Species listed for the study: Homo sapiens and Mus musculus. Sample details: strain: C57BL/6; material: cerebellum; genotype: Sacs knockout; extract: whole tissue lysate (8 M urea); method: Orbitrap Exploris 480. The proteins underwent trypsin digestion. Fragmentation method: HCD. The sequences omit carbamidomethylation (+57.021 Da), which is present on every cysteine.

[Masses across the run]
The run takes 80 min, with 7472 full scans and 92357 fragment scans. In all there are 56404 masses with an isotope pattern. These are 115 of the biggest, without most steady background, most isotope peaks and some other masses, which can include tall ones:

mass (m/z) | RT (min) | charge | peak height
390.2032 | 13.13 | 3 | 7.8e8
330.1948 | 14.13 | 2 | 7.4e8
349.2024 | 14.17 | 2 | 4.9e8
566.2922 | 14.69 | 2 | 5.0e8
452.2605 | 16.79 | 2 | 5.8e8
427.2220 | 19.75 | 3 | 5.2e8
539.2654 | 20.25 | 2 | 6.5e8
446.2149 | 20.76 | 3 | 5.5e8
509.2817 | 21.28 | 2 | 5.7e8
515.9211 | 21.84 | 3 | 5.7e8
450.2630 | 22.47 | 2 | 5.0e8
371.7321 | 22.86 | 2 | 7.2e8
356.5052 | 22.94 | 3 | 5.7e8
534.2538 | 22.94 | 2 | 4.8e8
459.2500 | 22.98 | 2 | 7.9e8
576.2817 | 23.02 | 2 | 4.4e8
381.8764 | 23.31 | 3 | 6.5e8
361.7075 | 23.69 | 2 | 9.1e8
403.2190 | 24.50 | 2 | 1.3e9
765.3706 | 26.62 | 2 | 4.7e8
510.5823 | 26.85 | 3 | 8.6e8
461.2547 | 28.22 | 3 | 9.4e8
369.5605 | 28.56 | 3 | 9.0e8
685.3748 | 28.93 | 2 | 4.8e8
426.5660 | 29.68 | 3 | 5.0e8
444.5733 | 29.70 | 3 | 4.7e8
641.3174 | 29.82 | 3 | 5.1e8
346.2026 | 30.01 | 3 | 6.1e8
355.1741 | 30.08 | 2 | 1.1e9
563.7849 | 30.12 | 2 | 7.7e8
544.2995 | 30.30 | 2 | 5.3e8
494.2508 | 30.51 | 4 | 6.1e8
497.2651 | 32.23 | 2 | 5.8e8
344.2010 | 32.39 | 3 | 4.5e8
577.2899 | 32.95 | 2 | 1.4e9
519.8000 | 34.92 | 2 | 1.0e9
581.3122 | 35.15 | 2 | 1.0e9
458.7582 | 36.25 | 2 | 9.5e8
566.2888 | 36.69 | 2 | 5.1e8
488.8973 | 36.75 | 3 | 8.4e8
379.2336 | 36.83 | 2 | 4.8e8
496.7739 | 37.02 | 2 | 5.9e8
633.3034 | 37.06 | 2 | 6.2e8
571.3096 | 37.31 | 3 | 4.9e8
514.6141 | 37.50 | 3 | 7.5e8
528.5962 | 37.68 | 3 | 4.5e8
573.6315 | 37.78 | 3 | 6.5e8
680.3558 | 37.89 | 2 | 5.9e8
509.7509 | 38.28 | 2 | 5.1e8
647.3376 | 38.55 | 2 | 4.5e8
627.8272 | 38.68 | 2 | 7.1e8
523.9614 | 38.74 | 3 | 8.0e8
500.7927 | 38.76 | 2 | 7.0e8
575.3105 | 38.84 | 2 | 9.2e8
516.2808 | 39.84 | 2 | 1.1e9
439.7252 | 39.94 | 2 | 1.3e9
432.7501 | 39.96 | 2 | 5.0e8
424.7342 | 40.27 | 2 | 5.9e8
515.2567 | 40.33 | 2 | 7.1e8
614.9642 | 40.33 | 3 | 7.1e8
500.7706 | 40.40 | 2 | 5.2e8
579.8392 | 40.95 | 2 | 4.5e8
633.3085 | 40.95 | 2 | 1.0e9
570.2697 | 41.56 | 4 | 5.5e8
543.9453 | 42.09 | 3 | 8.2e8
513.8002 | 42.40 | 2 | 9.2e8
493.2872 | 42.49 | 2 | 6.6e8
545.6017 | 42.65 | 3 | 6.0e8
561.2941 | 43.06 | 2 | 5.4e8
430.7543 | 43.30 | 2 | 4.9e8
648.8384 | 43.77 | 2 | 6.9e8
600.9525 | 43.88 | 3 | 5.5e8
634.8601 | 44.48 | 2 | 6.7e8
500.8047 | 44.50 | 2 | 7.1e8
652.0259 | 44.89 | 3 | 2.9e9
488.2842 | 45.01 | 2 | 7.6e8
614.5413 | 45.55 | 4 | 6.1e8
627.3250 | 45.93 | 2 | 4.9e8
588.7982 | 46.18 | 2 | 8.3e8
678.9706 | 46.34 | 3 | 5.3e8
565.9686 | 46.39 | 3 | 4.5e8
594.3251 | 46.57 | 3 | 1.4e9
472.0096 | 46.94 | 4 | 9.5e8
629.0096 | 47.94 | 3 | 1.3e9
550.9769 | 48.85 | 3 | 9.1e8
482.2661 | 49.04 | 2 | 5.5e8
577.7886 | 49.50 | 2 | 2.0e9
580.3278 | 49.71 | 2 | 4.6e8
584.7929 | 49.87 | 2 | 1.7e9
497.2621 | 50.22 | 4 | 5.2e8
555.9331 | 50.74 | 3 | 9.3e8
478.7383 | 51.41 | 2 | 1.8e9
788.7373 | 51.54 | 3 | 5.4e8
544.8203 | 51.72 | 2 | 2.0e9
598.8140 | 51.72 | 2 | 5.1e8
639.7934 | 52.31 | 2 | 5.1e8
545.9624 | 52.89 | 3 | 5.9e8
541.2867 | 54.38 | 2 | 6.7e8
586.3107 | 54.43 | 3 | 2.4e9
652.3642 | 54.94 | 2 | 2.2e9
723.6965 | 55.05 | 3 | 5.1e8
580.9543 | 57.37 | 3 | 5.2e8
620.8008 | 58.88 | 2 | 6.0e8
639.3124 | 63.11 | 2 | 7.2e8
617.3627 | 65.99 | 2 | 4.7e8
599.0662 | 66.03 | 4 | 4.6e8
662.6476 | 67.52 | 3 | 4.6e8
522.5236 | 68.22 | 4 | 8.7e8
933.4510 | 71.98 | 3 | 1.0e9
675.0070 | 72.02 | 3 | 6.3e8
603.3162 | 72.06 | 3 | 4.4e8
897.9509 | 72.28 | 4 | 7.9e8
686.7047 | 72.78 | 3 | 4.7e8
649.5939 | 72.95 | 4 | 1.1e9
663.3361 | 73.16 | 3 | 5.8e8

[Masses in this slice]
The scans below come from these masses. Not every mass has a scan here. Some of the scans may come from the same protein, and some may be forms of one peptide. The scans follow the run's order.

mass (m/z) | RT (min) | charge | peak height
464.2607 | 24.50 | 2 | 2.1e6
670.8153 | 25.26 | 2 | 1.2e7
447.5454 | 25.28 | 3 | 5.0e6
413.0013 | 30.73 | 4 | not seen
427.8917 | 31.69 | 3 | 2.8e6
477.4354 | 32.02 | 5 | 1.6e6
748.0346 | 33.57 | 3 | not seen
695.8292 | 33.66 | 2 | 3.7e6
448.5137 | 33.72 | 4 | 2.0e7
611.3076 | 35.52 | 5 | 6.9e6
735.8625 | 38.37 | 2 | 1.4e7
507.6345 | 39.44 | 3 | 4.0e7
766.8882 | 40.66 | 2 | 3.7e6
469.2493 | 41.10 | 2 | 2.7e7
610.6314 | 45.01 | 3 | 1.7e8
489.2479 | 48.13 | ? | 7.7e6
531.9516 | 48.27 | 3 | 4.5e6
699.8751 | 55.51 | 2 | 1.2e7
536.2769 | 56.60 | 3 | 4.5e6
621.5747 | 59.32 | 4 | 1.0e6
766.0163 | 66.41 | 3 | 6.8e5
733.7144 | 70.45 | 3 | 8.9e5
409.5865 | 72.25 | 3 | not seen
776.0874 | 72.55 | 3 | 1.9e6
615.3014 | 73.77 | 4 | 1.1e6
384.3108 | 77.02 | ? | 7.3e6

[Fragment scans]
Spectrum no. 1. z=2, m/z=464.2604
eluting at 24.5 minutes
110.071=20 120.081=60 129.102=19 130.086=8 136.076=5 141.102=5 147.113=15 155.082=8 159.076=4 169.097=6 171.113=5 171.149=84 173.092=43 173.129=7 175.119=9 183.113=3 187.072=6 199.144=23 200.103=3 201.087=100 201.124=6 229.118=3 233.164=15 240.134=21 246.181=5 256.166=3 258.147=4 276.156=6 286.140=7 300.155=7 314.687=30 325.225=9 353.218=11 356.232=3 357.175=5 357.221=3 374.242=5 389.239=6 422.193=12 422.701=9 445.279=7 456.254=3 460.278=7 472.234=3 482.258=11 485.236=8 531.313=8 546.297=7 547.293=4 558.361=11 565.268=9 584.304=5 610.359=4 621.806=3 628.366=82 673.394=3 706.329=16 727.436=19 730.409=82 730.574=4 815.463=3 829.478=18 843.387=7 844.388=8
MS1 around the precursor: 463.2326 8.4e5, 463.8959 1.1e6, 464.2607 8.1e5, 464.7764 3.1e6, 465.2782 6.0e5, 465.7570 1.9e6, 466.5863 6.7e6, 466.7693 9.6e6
Annotated peaks: y1-H2O 129.102, y1-NH3 130.086, y1 147.113, a2 173.092, b2 201.087, int. PAA 240.134, int. AAL 256.166, y2-H2O 258.147, y2 276.156, b3 300.155, y6^2 314.687, int. PAAL 353.218, y3 389.239, y4 460.278, int. PAALE 482.258, y5 531.313, y6-H2O 610.359, y6 628.366, y7 727.436
Peptide: AEVPAALEK 99%
From: Thiamine-triphosphatase (Thtpa, Q8JZL3)

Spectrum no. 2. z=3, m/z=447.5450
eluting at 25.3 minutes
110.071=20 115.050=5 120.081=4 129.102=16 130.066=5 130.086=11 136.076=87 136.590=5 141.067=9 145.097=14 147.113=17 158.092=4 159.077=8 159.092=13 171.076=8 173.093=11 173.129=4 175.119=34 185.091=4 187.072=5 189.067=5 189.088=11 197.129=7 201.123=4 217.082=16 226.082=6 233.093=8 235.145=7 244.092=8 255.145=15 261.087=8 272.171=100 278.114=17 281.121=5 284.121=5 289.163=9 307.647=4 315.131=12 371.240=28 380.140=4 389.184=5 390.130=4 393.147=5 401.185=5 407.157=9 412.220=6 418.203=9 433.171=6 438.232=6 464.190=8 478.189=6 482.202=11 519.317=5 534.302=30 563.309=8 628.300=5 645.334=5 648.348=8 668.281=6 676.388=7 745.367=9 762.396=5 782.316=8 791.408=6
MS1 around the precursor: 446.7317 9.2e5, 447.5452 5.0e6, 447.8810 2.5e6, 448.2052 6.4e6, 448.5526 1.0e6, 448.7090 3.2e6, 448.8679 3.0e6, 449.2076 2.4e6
Annotated peaks: int. GG 115.050, immonium Y 136.076, y2^2 136.590, int. TG-H2O 141.067, int. AT-CO 145.097, y1-NH3 158.092, int. TG 159.077, int. AT 173.093, y1 175.119, int. VP 197.129, int. NE-H2O 226.082, int. NE 244.092, y2-NH3 255.145, b2-NH3 261.087, y2 272.171, b2 278.114, int. NEA 315.131, y3 371.240, b3-NH3 390.130, b3 407.157, b4 478.189, y4 534.302, y5 648.348, y7-NH3 745.367, y7 762.396
Peptide: YNEATGGNYVPR 99%
From: Tubulin beta-4A chain (Tubb4a, Q9D6F9)

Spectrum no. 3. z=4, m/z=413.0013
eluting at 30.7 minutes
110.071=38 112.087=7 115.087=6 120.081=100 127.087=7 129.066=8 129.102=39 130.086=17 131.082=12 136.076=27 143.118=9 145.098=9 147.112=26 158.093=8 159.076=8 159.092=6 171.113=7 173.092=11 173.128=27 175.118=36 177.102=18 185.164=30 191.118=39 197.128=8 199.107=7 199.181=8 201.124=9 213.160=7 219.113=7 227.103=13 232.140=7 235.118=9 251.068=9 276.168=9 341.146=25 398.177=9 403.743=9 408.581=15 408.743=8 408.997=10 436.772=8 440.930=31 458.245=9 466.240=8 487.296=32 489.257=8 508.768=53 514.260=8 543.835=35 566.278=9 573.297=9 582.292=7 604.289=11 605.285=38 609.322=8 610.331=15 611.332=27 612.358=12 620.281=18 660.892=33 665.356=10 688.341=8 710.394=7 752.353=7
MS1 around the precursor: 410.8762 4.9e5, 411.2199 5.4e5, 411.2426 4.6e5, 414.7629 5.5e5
Annotated peaks: immonium H 110.071, immonium R-NH3 112.087, y1-NH3 158.093, y1 175.118, b2-NH3 199.107, y10^3 408.581, precursor-NH3^4 408.743, precursor-NH3^4 isotope 408.997, y7^2 436.772, y11^3 440.930, y8^2 487.296, y9^2 543.835, y10^2 612.358, y11^2 660.892
Peptide: KSIPHITSDRLLIR 90%
From: Dihydropyrimidinase-related protein 1 (Crmp1, P97427)

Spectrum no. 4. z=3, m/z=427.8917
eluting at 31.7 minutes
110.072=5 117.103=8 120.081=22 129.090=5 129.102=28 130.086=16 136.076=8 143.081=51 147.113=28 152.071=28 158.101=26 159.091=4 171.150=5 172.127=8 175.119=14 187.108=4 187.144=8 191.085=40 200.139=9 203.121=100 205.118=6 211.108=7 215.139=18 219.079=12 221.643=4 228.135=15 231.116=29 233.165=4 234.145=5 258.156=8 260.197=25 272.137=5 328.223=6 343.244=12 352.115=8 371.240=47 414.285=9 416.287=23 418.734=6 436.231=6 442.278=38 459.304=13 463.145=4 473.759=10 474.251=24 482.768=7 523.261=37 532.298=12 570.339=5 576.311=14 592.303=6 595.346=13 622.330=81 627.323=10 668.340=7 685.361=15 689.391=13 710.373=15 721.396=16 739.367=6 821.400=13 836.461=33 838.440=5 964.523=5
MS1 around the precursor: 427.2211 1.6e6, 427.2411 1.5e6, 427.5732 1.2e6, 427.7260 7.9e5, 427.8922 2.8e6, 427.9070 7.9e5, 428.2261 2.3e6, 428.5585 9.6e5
Annotated peaks: immonium F 120.081, y1-H2O 129.102, y1-NH3 130.086, y1 147.113, a2 191.085, b2 219.079, y2 234.145, y7^2 418.734, y8-H2O^2 473.759, y8-NH3^2 474.251, y8^2 482.768, y9^2 532.298, y5 576.311, y6 689.391, y7 836.461, y8 964.523
Peptide: SMVQFIGRESK 99%
From: Mitochondrial carrier homolog 2 (Mtch2, Q791V5)

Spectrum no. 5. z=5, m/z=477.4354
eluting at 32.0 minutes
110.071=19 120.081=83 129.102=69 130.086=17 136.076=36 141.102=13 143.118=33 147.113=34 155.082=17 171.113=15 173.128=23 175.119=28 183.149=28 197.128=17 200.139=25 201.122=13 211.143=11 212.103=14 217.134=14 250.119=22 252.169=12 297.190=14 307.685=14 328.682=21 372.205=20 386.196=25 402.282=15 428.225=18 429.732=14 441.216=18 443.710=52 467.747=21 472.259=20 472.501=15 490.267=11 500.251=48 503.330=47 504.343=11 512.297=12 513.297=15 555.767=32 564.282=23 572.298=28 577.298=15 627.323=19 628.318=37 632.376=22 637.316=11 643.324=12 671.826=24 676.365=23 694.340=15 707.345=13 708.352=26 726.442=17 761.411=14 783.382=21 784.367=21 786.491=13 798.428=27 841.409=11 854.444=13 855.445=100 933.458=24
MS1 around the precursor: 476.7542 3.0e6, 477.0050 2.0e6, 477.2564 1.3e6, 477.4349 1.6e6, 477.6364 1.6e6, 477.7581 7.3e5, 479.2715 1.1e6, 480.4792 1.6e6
Annotated peaks: immonium H 110.071, immonium F 120.081, y1 175.119, a2 200.139, y5^2 328.682, y6^2 386.196, y7^2 443.710, y8^2 500.251, b10-H2O^2 555.767, y9^2 564.282, y11^2 628.318, y12^2 671.826
Peptide: NLHQSNFSLSGAQIDDNNPRR 99%
From: Dihydropyrimidinase-related protein 1 (Crmp1, P97427)

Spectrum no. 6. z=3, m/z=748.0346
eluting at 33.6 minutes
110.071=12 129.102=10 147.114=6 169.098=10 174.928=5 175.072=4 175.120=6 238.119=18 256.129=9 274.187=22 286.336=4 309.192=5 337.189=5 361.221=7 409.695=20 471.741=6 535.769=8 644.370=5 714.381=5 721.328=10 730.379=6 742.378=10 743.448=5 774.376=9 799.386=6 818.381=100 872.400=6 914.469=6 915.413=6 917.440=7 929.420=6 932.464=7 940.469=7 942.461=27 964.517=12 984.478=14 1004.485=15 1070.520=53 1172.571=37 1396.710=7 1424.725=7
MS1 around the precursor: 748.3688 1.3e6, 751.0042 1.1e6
Annotated peaks: int. PA 169.098, a2 175.072, y1 175.120, int. PAS-H2O 238.119, int. PAS 256.129, y3 361.221, y8^2 409.695, b9^2 471.741, b10^2 535.769, y7 721.328, b7 774.376, y8 818.381, a9 914.469, y9 917.440, b9 942.461, y10 1004.485, b10 1070.520, y12 1172.571, a14 1396.710, b14 1424.725
Peptide: DSTTVRNPAQPASVPGGMDVSR 90%
From: Glutamyl-tRNA(Gln) amidotransferase subunit A, mitochondrial (Qrsl1, Q9CZN8)

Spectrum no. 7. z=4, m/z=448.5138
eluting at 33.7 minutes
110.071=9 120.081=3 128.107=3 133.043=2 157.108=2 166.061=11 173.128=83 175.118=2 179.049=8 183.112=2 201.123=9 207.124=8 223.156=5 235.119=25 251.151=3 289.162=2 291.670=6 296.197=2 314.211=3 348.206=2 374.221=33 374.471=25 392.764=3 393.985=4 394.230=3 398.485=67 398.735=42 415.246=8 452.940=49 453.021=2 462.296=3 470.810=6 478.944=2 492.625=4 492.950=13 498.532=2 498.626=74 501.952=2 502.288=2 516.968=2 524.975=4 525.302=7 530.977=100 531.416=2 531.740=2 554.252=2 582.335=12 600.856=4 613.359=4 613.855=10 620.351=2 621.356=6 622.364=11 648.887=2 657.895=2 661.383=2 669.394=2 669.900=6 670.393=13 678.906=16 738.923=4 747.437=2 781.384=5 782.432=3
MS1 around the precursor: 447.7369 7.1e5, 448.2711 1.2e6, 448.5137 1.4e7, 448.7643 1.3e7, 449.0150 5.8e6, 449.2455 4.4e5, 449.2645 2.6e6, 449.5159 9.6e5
Annotated peaks: immonium H 110.071, y1-H2O 157.108, a2 173.128, y1 175.118, b2-H2O 183.112, b2 201.123, int. PH-CO 207.124, int. HI-CO 223.156, int. PH 235.119, int. HI 251.151, y3 289.162, y8^3 314.211, y13^4 374.221, y13^4 isotope 374.471, y7^2 392.764, y14^4 398.485, y14^4 isotope 398.735, y11^3 415.246, y12^3 452.940, y8-NH3^2 462.296, y8^2 470.810, y13^3 498.626, y14^3 530.977, y11-H2O^2 613.359, y11-NH3^2 613.855, y11^2 622.364, y12-H2O^2 669.900, y12-NH3^2 670.393, y12^2 678.906, y13-NH3^2 738.923, y13^2 747.437
Peptide: SIPHITSDRLLIRGGR 99%
From: Dihydropyrimidinase-related protein 1 (Crmp1, P97427)

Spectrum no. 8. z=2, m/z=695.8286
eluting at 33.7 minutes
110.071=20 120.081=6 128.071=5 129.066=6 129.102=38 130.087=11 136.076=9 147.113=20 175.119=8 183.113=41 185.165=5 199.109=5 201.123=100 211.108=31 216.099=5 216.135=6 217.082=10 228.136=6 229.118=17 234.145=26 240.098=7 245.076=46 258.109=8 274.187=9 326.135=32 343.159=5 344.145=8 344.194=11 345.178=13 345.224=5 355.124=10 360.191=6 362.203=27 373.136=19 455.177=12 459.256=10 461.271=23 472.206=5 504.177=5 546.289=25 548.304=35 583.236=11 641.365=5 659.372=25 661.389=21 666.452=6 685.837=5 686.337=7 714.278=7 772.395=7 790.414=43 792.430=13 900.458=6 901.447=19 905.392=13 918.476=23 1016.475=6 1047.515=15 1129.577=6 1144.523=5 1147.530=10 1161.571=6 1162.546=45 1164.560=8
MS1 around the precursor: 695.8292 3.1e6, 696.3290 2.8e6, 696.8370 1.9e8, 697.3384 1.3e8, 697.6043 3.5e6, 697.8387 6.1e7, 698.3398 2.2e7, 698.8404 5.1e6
Annotated peaks: y1-H2O 129.102, y1-NH3 130.087, y1 147.113, int. LS[Dehydrated] 183.113, a2 201.123, b2-H2O 211.108, int. QS 216.099, y2-H2O 216.135, int. DE-CO 217.082, int. VQ 228.136, b2 229.118, y2 234.145, int. EQ-H2O 240.098, int. DE 245.076, int. EQ 258.109, b3-H2O 326.135, b3 344.145, y3-H2O 344.194, y3-NH3 345.178, int. DEQ-H2O 355.124, y3 362.203, int. DEQ 373.136, b4-H2O 455.177, y4 461.271, int. VDEQ 472.206, b5-H2O 583.236, y7-H2O 772.395, y7 790.414, y8-H2O 900.458, y8-NH3 901.447, y8 918.476, y9 1047.515, y10-H2O 1144.523, y10 1162.546
Peptide: EVDEQM[Oxidation]LS[Dehydrated]VQSK 30%
From: Tubulin beta-4A chain (Tubb4a, Q9D6F9), if the peptide is right

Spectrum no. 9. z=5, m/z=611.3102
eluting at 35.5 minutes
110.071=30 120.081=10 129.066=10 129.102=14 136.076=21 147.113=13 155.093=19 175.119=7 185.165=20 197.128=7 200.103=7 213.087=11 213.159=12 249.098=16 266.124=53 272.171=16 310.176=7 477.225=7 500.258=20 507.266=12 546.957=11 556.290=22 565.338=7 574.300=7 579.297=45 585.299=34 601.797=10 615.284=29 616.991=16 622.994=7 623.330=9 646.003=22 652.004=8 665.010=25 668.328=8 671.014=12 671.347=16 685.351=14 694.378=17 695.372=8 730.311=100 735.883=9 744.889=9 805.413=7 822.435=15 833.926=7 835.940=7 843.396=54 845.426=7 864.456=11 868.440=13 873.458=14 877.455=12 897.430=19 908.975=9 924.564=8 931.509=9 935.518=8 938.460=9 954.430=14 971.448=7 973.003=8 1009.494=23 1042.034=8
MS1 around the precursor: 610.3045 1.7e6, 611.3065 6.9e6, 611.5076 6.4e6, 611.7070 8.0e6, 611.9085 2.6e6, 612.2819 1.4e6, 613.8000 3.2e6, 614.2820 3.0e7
Annotated peaks: immonium H 110.071, immonium F 120.081, int. GA 129.066, y1 175.119, int. AQ 200.103, b2-NH3 249.098, b2 266.124, y2 272.171, y8-H2O^2 477.225, y4 500.258, b13^3 507.266, b14^3 556.290, b15^3 585.299, y5 615.284, b16^3 622.994, b16^3 isotope 623.330, b17^3 652.004, b18^3 671.014, b18^3 isotope 671.347, y6 730.311, b14^2 833.926, y7 843.396, b15-H2O^2 868.440, b15^2 877.455, y8-NH3 954.430, y8 971.448
Peptide: HQPPPIRNLHQSNFSLSGAQIDDNNPR 99%
From: Dihydropyrimidinase-related protein 1 (Crmp1, P97427)

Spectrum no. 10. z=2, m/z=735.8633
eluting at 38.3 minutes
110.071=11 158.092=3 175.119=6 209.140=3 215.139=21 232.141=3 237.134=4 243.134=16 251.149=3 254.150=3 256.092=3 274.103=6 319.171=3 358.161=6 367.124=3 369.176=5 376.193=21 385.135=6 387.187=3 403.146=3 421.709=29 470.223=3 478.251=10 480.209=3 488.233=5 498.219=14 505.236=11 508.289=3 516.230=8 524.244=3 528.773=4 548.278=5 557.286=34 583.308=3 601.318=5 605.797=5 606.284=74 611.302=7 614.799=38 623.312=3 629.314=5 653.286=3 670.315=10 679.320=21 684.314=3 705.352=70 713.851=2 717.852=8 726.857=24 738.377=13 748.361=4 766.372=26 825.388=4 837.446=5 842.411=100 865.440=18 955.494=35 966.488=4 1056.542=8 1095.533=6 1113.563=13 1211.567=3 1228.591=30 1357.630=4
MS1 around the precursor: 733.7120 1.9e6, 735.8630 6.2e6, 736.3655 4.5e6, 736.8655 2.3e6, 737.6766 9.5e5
Annotated peaks: y1-NH3 158.092, y1 175.119, y2 232.141, y3 319.171, y4 376.193, precursor-H2O^2 726.857, b9 1095.533
Peptide: RFRFNSESAGSGR 90%
From: Isoform 2 of HIRA-interacting protein 3 (HIRIP3, Q9BW71-2, Homo sapiens)

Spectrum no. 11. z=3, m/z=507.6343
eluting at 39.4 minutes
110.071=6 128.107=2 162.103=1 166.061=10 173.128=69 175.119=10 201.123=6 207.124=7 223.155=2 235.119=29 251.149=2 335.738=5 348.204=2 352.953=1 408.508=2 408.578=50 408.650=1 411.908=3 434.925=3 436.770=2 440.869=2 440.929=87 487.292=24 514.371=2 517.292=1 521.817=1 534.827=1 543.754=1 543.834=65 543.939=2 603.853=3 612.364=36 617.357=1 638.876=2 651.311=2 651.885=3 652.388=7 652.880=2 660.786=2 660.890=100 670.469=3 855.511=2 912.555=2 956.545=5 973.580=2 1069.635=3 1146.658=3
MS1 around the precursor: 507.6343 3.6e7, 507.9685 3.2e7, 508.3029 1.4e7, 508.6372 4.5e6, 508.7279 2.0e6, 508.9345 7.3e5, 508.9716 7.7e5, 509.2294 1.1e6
Against scan 3, this peptide measures about 128.10 Da lighter. Recurring here: that scan's y1, y7^2, y8^2, y9^2, y10^2, y10^3, y11^2 and y11^3.
Annotated peaks: immonium H 110.071, a2 173.128, y1 175.119, b2 201.123, int. PH-CO 207.124, int. HI-CO 223.155, int. PH 235.119, int. HI 251.149, y5^2 335.738, int. IPH 348.204, y10^3 408.578, y7^2 436.770, y11^3 440.929, y8^2 487.292, y4 514.371, y9-H2O^2 534.827, y9^2 543.834, y10-NH3^2 603.853, y10^2 612.364, int. PHITSD 651.311, y11-H2O^2 651.885, y11^2 660.890, y5 670.469, y7-NH3 855.511, y8-NH3 956.545, y8 973.580, y9-NH3 1069.635
Peptide: SIPHITSDRLLIR 99%
From: Dihydropyrimidinase-related protein 1 (Crmp1, P97427)

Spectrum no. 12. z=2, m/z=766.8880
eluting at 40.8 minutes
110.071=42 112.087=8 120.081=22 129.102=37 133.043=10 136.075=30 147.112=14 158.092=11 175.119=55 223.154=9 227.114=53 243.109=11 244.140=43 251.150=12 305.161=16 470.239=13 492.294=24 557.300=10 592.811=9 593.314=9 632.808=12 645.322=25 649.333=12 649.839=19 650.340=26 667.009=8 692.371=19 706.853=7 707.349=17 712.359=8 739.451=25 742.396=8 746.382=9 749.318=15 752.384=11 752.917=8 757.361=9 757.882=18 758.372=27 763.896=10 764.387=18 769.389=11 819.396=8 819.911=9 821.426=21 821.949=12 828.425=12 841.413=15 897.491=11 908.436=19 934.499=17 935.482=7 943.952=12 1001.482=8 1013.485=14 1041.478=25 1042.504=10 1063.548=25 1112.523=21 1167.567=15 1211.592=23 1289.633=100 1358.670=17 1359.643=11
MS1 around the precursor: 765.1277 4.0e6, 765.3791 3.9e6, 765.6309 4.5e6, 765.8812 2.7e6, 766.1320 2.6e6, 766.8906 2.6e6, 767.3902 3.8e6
Annotated peaks: immonium R-NH3 112.087, immonium F 120.081, y1-NH3 158.092, y1 175.119, b2-NH3 227.114, b2 244.140, y2-NH3 305.161, b4 470.239, y4 492.294, y11^2 645.322, y6 692.371, b6 712.359, precursor-H2O^2 757.882, precursor-NH3^2 758.372, y7 821.426, b7 841.413, y8 934.499, a9 1013.485, b9 1041.478, y9 1063.548, b10 1112.523, b11 1211.592, y11 1289.633, b12 1358.670
Peptide: SRPEELEAEAVFR 99%
From: Dihydropyrimidinase-related protein 1 (Crmp1, P97427) (or a close relative)

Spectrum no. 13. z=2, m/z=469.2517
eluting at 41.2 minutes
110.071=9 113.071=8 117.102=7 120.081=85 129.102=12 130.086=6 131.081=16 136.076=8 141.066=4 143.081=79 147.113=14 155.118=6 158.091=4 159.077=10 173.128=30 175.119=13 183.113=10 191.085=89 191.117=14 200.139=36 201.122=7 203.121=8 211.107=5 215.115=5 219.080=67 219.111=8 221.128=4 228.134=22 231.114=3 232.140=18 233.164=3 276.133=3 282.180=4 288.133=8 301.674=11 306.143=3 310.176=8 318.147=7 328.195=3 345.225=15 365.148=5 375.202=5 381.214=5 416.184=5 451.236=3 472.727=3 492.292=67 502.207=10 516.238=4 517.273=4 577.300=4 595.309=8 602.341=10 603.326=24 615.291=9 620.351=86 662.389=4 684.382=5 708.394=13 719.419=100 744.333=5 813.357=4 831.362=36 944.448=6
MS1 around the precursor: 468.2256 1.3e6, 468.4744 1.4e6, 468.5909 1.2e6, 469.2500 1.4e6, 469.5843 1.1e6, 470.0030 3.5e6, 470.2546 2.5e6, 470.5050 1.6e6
Against scan 4, this peptide measures about 344.16 Da lighter. Recurring here: scan 4's b2. Shifted by that mass: that scan's y5 to 232.140 (y2 here), y6 to 345.225 (y3 here), y7 to 492.292 (y4 here), y8 to 620.351 (y5 here).
Annotated peaks: immonium F 120.081, y1-NH3 158.091, y1 175.119, a2 191.085, int. VQ-CO 200.139, int. MV-CO 203.121, y2-NH3 215.115, b2 219.080, int. VQ 228.134, int. MV 231.114, y2 232.140, int. QF 276.133, b3 318.147, y3-NH3 328.195, y3 345.225, int. VQF 375.202, y4 492.292, y5-NH3 603.326, y5 620.351, y6 719.419
Peptide: SMVQFIGR 99%
From: Mitochondrial carrier homolog 2 (Mtch2, Q791V5)

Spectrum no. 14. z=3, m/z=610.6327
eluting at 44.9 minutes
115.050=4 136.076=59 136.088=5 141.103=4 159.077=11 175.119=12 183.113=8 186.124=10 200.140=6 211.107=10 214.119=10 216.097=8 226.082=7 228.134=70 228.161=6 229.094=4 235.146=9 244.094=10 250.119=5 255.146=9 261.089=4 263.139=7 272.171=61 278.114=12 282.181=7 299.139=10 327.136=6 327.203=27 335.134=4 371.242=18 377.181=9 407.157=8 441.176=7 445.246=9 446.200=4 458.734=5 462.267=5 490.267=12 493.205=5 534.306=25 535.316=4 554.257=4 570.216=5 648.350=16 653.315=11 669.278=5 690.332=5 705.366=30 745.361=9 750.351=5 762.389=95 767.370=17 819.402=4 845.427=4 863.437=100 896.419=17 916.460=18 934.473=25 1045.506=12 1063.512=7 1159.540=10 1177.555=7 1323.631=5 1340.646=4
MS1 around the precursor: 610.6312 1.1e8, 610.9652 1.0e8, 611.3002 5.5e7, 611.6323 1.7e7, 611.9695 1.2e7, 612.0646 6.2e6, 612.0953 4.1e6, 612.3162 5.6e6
Relative to scan 2, this peptide measures about 489.26 Da heavier. Recurring here: that scan's y1, y2, y3, y4, y5 and y7. Shifted by that mass: scan 2's b2 to 767.370 (b6 here), b3 to 896.419 (b7 here).
Annotated peaks: int. GG 115.050, immonium Y 136.076, int. TG 159.077, y1 175.119, y3^2 186.124, a2 200.140, b2-NH3 211.107, int. NV 214.119, int. TGG 216.097, int. NE-H2O 226.082, b2 228.134, int. GGN 229.094, int. VY-CO 235.146, int. NE 244.094, int. YN-CO 250.119, y2-NH3 255.146, int. VY 263.139, y2 272.171, int. YN 278.114, int. YY-CO 299.139, int. YY 327.136, b3 327.203, int. GNY 335.134, y3 371.242, int. NVY 377.181, int. YNE 407.157, int. YYN 441.176, y9-H2O^2 458.734, b4 490.267, y4 534.306, int. YYNE 570.216, y5 648.350, y6 705.366, y7-NH3 745.361, b6-NH3 750.351, y7 762.389, b6 767.370, y8-H2O 845.427, y8 863.437, b7 896.419, y9-H2O 916.460, y9 934.473, y10-H2O 1045.506, y10 1063.512, y11-H2O 1159.540, y11 1177.555
Peptide: INVYYNEATGGNYVPR 99%
From: Tubulin beta-4A chain (Tubb4a, Q9D6F9)

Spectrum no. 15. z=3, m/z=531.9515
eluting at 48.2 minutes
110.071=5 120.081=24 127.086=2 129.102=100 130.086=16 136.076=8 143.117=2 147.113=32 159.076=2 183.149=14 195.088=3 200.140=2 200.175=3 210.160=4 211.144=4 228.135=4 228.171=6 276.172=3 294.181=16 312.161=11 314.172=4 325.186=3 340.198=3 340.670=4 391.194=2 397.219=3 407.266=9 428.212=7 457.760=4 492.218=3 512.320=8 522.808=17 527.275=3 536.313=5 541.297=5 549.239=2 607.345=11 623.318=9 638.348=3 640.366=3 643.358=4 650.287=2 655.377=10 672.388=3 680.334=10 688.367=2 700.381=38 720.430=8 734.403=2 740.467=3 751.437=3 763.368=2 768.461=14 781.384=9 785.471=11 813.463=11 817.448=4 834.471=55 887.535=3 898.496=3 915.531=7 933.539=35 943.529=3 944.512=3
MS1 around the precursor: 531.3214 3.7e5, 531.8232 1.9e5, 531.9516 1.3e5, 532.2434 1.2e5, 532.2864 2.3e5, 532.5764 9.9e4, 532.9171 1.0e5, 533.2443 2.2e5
Annotated peaks: immonium H 110.071, b2-NH3^2 127.086, y6^2 312.161, y3 340.198, y7^2 340.670, y8^2 391.194, y4 397.219, b8^2 457.760, int. PEGHA 492.218, b4 512.320, y6 623.318, b5 643.358, a6 672.388, y7 680.334, b6 700.381, y8-H2O 763.368, y8 781.384, a7 785.471, b7 813.463
Peptide: RILEMGITGPEGHAL 99%
From: Dihydropyrimidinase-related protein 1 (Crmp1, P97427)

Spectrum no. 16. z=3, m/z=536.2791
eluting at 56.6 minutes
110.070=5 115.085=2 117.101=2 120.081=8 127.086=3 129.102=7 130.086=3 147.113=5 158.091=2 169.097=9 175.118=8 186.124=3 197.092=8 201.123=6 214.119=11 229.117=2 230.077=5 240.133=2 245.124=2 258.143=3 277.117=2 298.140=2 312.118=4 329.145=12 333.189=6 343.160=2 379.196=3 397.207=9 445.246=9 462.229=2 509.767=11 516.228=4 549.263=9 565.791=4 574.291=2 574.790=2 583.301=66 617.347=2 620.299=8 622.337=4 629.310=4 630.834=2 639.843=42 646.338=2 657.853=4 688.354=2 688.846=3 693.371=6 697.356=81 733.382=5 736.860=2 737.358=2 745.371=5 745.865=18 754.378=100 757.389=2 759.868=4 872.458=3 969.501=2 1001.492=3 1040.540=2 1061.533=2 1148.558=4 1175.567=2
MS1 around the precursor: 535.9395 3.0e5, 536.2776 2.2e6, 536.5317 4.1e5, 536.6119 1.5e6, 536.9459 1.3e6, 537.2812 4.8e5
Annotated peaks: immonium F 120.081, y1-NH3 158.091, y1 175.118, a2 186.124, b2-NH3 197.092, int. DI-CO 201.123, b2 214.119, int. DI 229.117, int. ND 230.077, y2-NH3 245.124, int. FE 277.117, b3-NH3 312.118, b3 329.145, y3 333.189, int. NDI 343.160, y8^2 445.246, y4 462.229, y9^2 509.767, y5 549.263, y10-H2O^2 574.291, y10-NH3^2 574.790, y10^2 583.301, y6 620.299, b11-NH3^2 629.310, y11-H2O^2 630.834, y11^2 639.843, y12-H2O^2 688.354, y12-NH3^2 688.846, y12^2 697.356, y7 733.382, y13-H2O^2 745.371, y13-NH3^2 745.865, y13^2 754.378, y8-NH3 872.458, y9-NH3 1001.492, y10-NH3 1148.558
Peptide: VNDIFERIASEASR 99%
From: H2B.U histone 2 (H2bu2, Q9D2U9) (or a close relative)

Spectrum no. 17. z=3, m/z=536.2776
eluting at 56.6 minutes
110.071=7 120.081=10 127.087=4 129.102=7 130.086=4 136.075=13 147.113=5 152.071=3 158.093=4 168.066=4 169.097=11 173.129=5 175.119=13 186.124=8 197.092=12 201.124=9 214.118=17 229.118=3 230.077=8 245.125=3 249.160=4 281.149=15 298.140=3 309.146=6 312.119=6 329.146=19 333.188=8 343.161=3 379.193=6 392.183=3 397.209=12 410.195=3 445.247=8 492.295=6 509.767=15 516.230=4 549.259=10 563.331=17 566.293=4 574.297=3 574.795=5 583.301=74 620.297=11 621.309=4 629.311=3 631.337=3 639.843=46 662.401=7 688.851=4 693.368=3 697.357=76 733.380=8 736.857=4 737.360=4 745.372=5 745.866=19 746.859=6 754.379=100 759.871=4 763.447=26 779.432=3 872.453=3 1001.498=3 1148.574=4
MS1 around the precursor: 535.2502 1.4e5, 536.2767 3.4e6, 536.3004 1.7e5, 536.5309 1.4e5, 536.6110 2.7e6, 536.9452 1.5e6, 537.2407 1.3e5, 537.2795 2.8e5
The same precursor as scan 16 and at about the same time. Recurring here: that scan's y6, y7, y8^2, y9^2, y10^2, y11^2, y12^2 and y13^2.
Annotated peaks: immonium F 120.081, y1-NH3 158.093, y1 175.119, a2 186.124, b2-NH3 197.092, int. DI-CO 201.124, b2 214.118, int. DI 229.118, int. ND 230.077, y2-NH3 245.125, b3-NH3 312.119, b3 329.146, y3 333.188, int. NDI 343.161, y8^2 445.247, y9^2 509.767, y5 549.259, y10-H2O^2 574.297, y10^2 583.301, y6 620.297, b11-NH3^2 629.311, y11^2 639.843, y12^2 697.357, y7 733.380, y13-H2O^2 745.372, y13-NH3^2 745.866, y13^2 754.379, y8-NH3 872.453, y9-NH3 1001.498, y10-NH3 1148.574
Peptide: VNDIFERIASEASR 99%
From: H2B.U histone 2 (H2bu2, Q9D2U9) (or a close relative)

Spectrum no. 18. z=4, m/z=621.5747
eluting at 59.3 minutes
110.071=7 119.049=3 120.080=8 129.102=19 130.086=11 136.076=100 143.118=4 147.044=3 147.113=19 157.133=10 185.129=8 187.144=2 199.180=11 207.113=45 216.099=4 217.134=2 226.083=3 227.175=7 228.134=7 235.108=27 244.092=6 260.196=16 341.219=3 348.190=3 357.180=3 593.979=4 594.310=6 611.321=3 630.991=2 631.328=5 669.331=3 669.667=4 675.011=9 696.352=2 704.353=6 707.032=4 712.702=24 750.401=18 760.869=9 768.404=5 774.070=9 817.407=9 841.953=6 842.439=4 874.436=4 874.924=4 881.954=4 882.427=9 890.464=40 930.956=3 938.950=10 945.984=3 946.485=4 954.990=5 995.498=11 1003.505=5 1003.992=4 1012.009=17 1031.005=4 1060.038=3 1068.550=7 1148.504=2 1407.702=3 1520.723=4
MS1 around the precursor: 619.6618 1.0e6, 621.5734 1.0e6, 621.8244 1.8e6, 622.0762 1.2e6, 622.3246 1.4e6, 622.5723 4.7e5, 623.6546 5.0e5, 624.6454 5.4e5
Annotated peaks: immonium F 120.080, y1-H2O 129.102, y1-NH3 130.086, immonium Y 136.076, y1 147.113, int. AI-CO 157.133, int. AI 185.129, int. IL-CO 199.180, a2 207.113, int. NE-CO 216.099, int. NE-H2O 226.083, int. IL 227.175, int. LN 228.134, b2 235.108, int. NE 244.092, y2 260.196, int. ILN 341.219, b3 348.190, int. LNE 357.180, y15^3 593.979, y15^3 isotope 594.310, y10^2 611.321, y17^3 675.011, b6 704.353, y18^3 712.702, y19^3 750.401, y13^2 768.404, y20^3 774.070, y15-NH3^2 881.954, y15^2 890.464, y16-H2O^2 945.984, y16-NH3^2 946.485, y16^2 954.990, y17-NH3^2 1003.505, y17^2 1012.009, y18-NH3^2 1060.038, y18^2 1068.550, y12 1407.702
Peptide: YAILNEPFKGEMNRGNFLEIK 99%
From: Chromodomain-helicase-DNA-binding protein 4 (Chd4, Q6PDQ2)

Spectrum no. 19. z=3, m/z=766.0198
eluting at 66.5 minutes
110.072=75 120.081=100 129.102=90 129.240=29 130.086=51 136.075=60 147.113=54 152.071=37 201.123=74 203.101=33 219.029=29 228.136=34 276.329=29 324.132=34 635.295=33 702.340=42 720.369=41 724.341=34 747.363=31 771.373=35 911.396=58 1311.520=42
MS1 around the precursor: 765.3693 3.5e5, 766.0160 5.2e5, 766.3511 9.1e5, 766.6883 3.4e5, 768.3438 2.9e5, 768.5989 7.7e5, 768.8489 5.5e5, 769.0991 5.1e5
Annotated peaks: none
Peptide: no reliable match

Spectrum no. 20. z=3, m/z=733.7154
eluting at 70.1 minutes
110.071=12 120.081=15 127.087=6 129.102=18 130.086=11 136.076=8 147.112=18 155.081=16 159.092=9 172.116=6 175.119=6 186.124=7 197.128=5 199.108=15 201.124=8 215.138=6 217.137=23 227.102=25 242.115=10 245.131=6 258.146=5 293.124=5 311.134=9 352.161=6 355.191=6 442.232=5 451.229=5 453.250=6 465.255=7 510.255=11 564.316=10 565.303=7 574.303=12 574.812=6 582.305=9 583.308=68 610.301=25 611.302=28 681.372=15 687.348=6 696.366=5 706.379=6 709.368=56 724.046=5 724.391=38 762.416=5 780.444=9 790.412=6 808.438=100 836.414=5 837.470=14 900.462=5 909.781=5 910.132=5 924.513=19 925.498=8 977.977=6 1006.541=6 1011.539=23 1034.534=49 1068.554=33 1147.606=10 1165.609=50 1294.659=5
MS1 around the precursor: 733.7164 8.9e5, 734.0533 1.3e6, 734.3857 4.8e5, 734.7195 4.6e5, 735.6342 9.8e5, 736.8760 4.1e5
Annotated peaks: immonium H 110.071, immonium F 120.081, int. PG-CO 127.087, y1-H2O 129.102, y1-NH3 130.086, y1 147.112, int. PG 155.081, int. VP 197.128, int. PE-CO 199.108, int. SL 201.124, int. LT 215.138, a2 217.137, int. PE 227.102, int. PGS 242.115, b2 245.131, y2-H2O 258.146, int. DHV 352.161, b6^2 355.191, int. PGSSL 442.232, int. DHVV 451.229, b8^2 453.250, y4 510.255, y11-H2O^2 574.303, a5 582.305, y11^2 583.308, b5 610.301, y5 611.302, a6 681.372, y13-H2O^2 687.348, y13^2 696.366, y6-H2O 706.379, b6 709.368, y6 724.391, a7 780.444, b7 808.438, y7 837.470, y8 924.513, a9 1006.541, y9 1011.539, b9 1034.534, y10 1068.554, y11-H2O 1147.606, y11 1165.609, y12 1294.659
Peptide: MIIDHVVPEPGSSLLTSFEK 99%
From: Dihydropyrimidinase-related protein 1 (Crmp1, P97427)

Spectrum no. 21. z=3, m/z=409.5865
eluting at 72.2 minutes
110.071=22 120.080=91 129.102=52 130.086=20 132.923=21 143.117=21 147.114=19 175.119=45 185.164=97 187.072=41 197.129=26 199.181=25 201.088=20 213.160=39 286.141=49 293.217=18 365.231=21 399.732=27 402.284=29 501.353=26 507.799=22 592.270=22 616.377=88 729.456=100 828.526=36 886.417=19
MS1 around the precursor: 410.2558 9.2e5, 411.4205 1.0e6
Annotated peaks: y1-H2O 129.102, y1-NH3 130.086, y1 147.114, a2 185.164, int. DA 187.072, b2 213.160, int. VDA 286.141, y6^2 365.231, y3 402.284, y4 501.353, y9^2 507.799, y5 616.377, y6 729.456, y7 828.526
Peptide: LVDAVLDVVRK 99%
From: Tubulin beta-4A chain (Tubb4a, Q9D6F9) (or a close relative)

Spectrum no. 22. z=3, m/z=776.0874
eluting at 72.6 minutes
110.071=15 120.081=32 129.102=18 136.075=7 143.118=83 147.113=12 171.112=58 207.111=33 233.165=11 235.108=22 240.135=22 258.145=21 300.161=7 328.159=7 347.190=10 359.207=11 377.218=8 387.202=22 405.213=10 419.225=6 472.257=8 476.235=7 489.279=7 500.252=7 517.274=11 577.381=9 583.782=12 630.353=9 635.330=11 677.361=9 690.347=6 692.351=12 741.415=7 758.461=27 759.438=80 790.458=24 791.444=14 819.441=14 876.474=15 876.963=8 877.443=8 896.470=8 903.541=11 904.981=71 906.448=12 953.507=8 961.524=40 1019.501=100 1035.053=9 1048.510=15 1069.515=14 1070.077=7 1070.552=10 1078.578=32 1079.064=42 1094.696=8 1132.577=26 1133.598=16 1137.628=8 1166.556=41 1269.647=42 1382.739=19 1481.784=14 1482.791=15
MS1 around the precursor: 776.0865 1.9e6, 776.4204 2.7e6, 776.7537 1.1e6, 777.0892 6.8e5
Annotated peaks: immonium H 110.071, immonium F 120.081, y1-H2O 129.102, a2 143.118, y1 147.113, b2 171.112, int. SF-CO 207.111, int. SF 235.108, b3-H2O 240.135, b3 258.145, int. GNGV 328.159, y3 347.190, a4 377.218, b4-H2O 387.202, b4 405.213, y4 476.235, y11^2 635.330, y13^2 741.415, y15^2 819.441, y16^2 876.474, y17-NH3^2 896.470, y17^2 904.981, y18^2 961.524, y9 1019.501, y19^2 1035.053, y20^2 1078.578, y10 1132.577, y11 1269.647, y12 1382.739, y13 1481.784, y13 isotope 1482.791
Peptide: AVSFIGNGVVIHLPGLFEEAEK 99%
From: Adenylosuccinate synthetase isozyme 1 (Adss1, P28650)

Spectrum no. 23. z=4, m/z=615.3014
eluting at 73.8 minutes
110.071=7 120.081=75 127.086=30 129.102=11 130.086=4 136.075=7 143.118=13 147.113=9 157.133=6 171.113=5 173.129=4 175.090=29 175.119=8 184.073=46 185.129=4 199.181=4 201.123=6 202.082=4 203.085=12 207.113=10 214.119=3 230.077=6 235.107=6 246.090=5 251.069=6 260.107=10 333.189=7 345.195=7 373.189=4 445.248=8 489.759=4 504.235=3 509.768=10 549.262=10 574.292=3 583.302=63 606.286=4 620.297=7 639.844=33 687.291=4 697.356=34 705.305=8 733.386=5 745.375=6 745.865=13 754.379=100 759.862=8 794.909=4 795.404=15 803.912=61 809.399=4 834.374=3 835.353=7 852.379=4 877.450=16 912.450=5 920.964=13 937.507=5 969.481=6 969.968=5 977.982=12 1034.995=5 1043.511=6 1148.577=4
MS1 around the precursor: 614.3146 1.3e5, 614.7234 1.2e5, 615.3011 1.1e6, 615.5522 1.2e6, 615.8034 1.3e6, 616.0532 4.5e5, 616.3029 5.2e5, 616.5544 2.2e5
Against scan 16, the neutral mass is about 851.36 Da heavier. Recurring here: that scan's y6, y7, y8^2, y9^2, y10^2, y11^2, y12^2 and y13^2.
Annotated peaks: immonium F 120.081, int. GI-CO 143.118, int. IA-CO 157.133, int. GI 171.113, a2 175.090, y1 175.119, int. NS-H2O 184.073, int. IA 185.129, int. NS 202.082, b2 203.085, int. SF-CO 207.113, int. VN 214.119, int. ND 230.077, int. SF 235.107, int. MN 246.090, b3 260.107, y3 333.189, a4 345.195, b4 373.189, y8^2 445.248, b5 504.235, y9^2 509.768, y5 549.262, y10-H2O^2 574.292, y10^2 583.302, y6 620.297, y11^2 639.844, b7-H2O 687.291, y12^2 697.356, b7 705.305, y7 733.386, y13-H2O^2 745.375, y13-NH3^2 745.865, y13^2 754.379, y14-H2O^2 794.909, y14-NH3^2 795.404, y14^2 803.912, b8-H2O 834.374, b8-NH3 835.353, b8 852.379, y15^2 877.450, y16-NH3^2 912.450, y16^2 920.964, y17-NH3^2 969.481, y17^2 977.982, y18-NH3^2 1034.995, y18^2 1043.511, y10-NH3 1148.577
Peptide: AMGIMNSFVNDIFERIASEASR 99%
From: H2B.U histone 2 (H2bu2, Q9D2U9) (or a close relative)

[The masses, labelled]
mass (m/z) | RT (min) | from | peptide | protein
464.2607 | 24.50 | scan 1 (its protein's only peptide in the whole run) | AEVPAALEK | Thtpa (rests on one peptide)
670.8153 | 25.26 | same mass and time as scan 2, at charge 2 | YNEATGGNYVPR | Tubb4a
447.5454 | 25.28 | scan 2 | YNEATGGNYVPR | Tubb4a
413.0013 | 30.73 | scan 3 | KSIPHITSDRLLIR | Crmp1
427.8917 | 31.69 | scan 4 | SMVQFIGRESK | Mtch2
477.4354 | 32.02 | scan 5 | NLHQSNFSLSGAQIDDNNPRR | Crmp1
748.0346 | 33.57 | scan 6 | DSTTVRNPAQPASVPGGMDVSR | Qrsl1
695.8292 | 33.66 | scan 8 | EVDEQM[Oxidation]LS[Dehydrated]VQSK (only a guess) | Tubb4a, if the peptide is right
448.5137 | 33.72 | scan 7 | SIPHITSDRLLIRGGR | Crmp1
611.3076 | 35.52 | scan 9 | HQPPPIRNLHQSNFSLSGAQIDDNNPR | Crmp1
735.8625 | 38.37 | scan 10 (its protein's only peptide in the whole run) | RFRFNSESAGSGR | HIRIP3 (rests on one peptide)
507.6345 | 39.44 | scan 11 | SIPHITSDRLLIR | Crmp1
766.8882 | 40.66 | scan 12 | SRPEELEAEAVFR | Crmp1 (or a close relative)
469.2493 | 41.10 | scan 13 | SMVQFIGR | Mtch2
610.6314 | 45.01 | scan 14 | INVYYNEATGGNYVPR | Tubb4a
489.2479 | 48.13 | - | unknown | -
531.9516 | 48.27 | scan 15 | RILEMGITGPEGHAL | Crmp1
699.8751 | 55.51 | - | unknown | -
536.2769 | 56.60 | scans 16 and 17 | VNDIFERIASEASR | H2bu2 (or a close relative)
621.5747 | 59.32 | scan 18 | YAILNEPFKGEMNRGNFLEIK | Chd4
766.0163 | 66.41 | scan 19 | unknown | -
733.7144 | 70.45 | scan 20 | MIIDHVVPEPGSSLLTSFEK | Crmp1
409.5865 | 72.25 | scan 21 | LVDAVLDVVRK | Tubb4a (or a close relative)
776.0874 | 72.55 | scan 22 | AVSFIGNGVVIHLPGLFEEAEK | Adss1
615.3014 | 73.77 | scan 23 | AMGIMNSFVNDIFERIASEASR | H2bu2 (or a close relative)
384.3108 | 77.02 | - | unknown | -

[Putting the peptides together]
- Scans 2, 14 and 21: 3 peptides of Tubulin beta-4A chain (Tubb4a, Q9D6F9). These scans cover residues 47-62 and 112-122 of its 444 residues. 1 of the peptides could also come from a close relative. Scan 8 may belong here too.
- Scans 3, 5, 7, 9, 11, 12, 15 and 20: 8 peptides of Dihydropyrimidinase-related protein 1 (Crmp1, P97427). These scans cover residues 7-23, 103-122, 211-238 and 526-553 of its 572 residues. 1 of the peptides could also come from a close relative.
- Scans 4 and 13: 2 peptides of Mitochondrial carrier homolog 2 (Mtch2, Q791V5). These scans cover residues 148-158 of its 303 residues.
- Scans 16, 17 and 23: 2 peptides of H2B.U histone 2 (H2bu2, Q9D2U9). These scans cover residues 59-80 of its 126 residues. Each could also come from a close relative.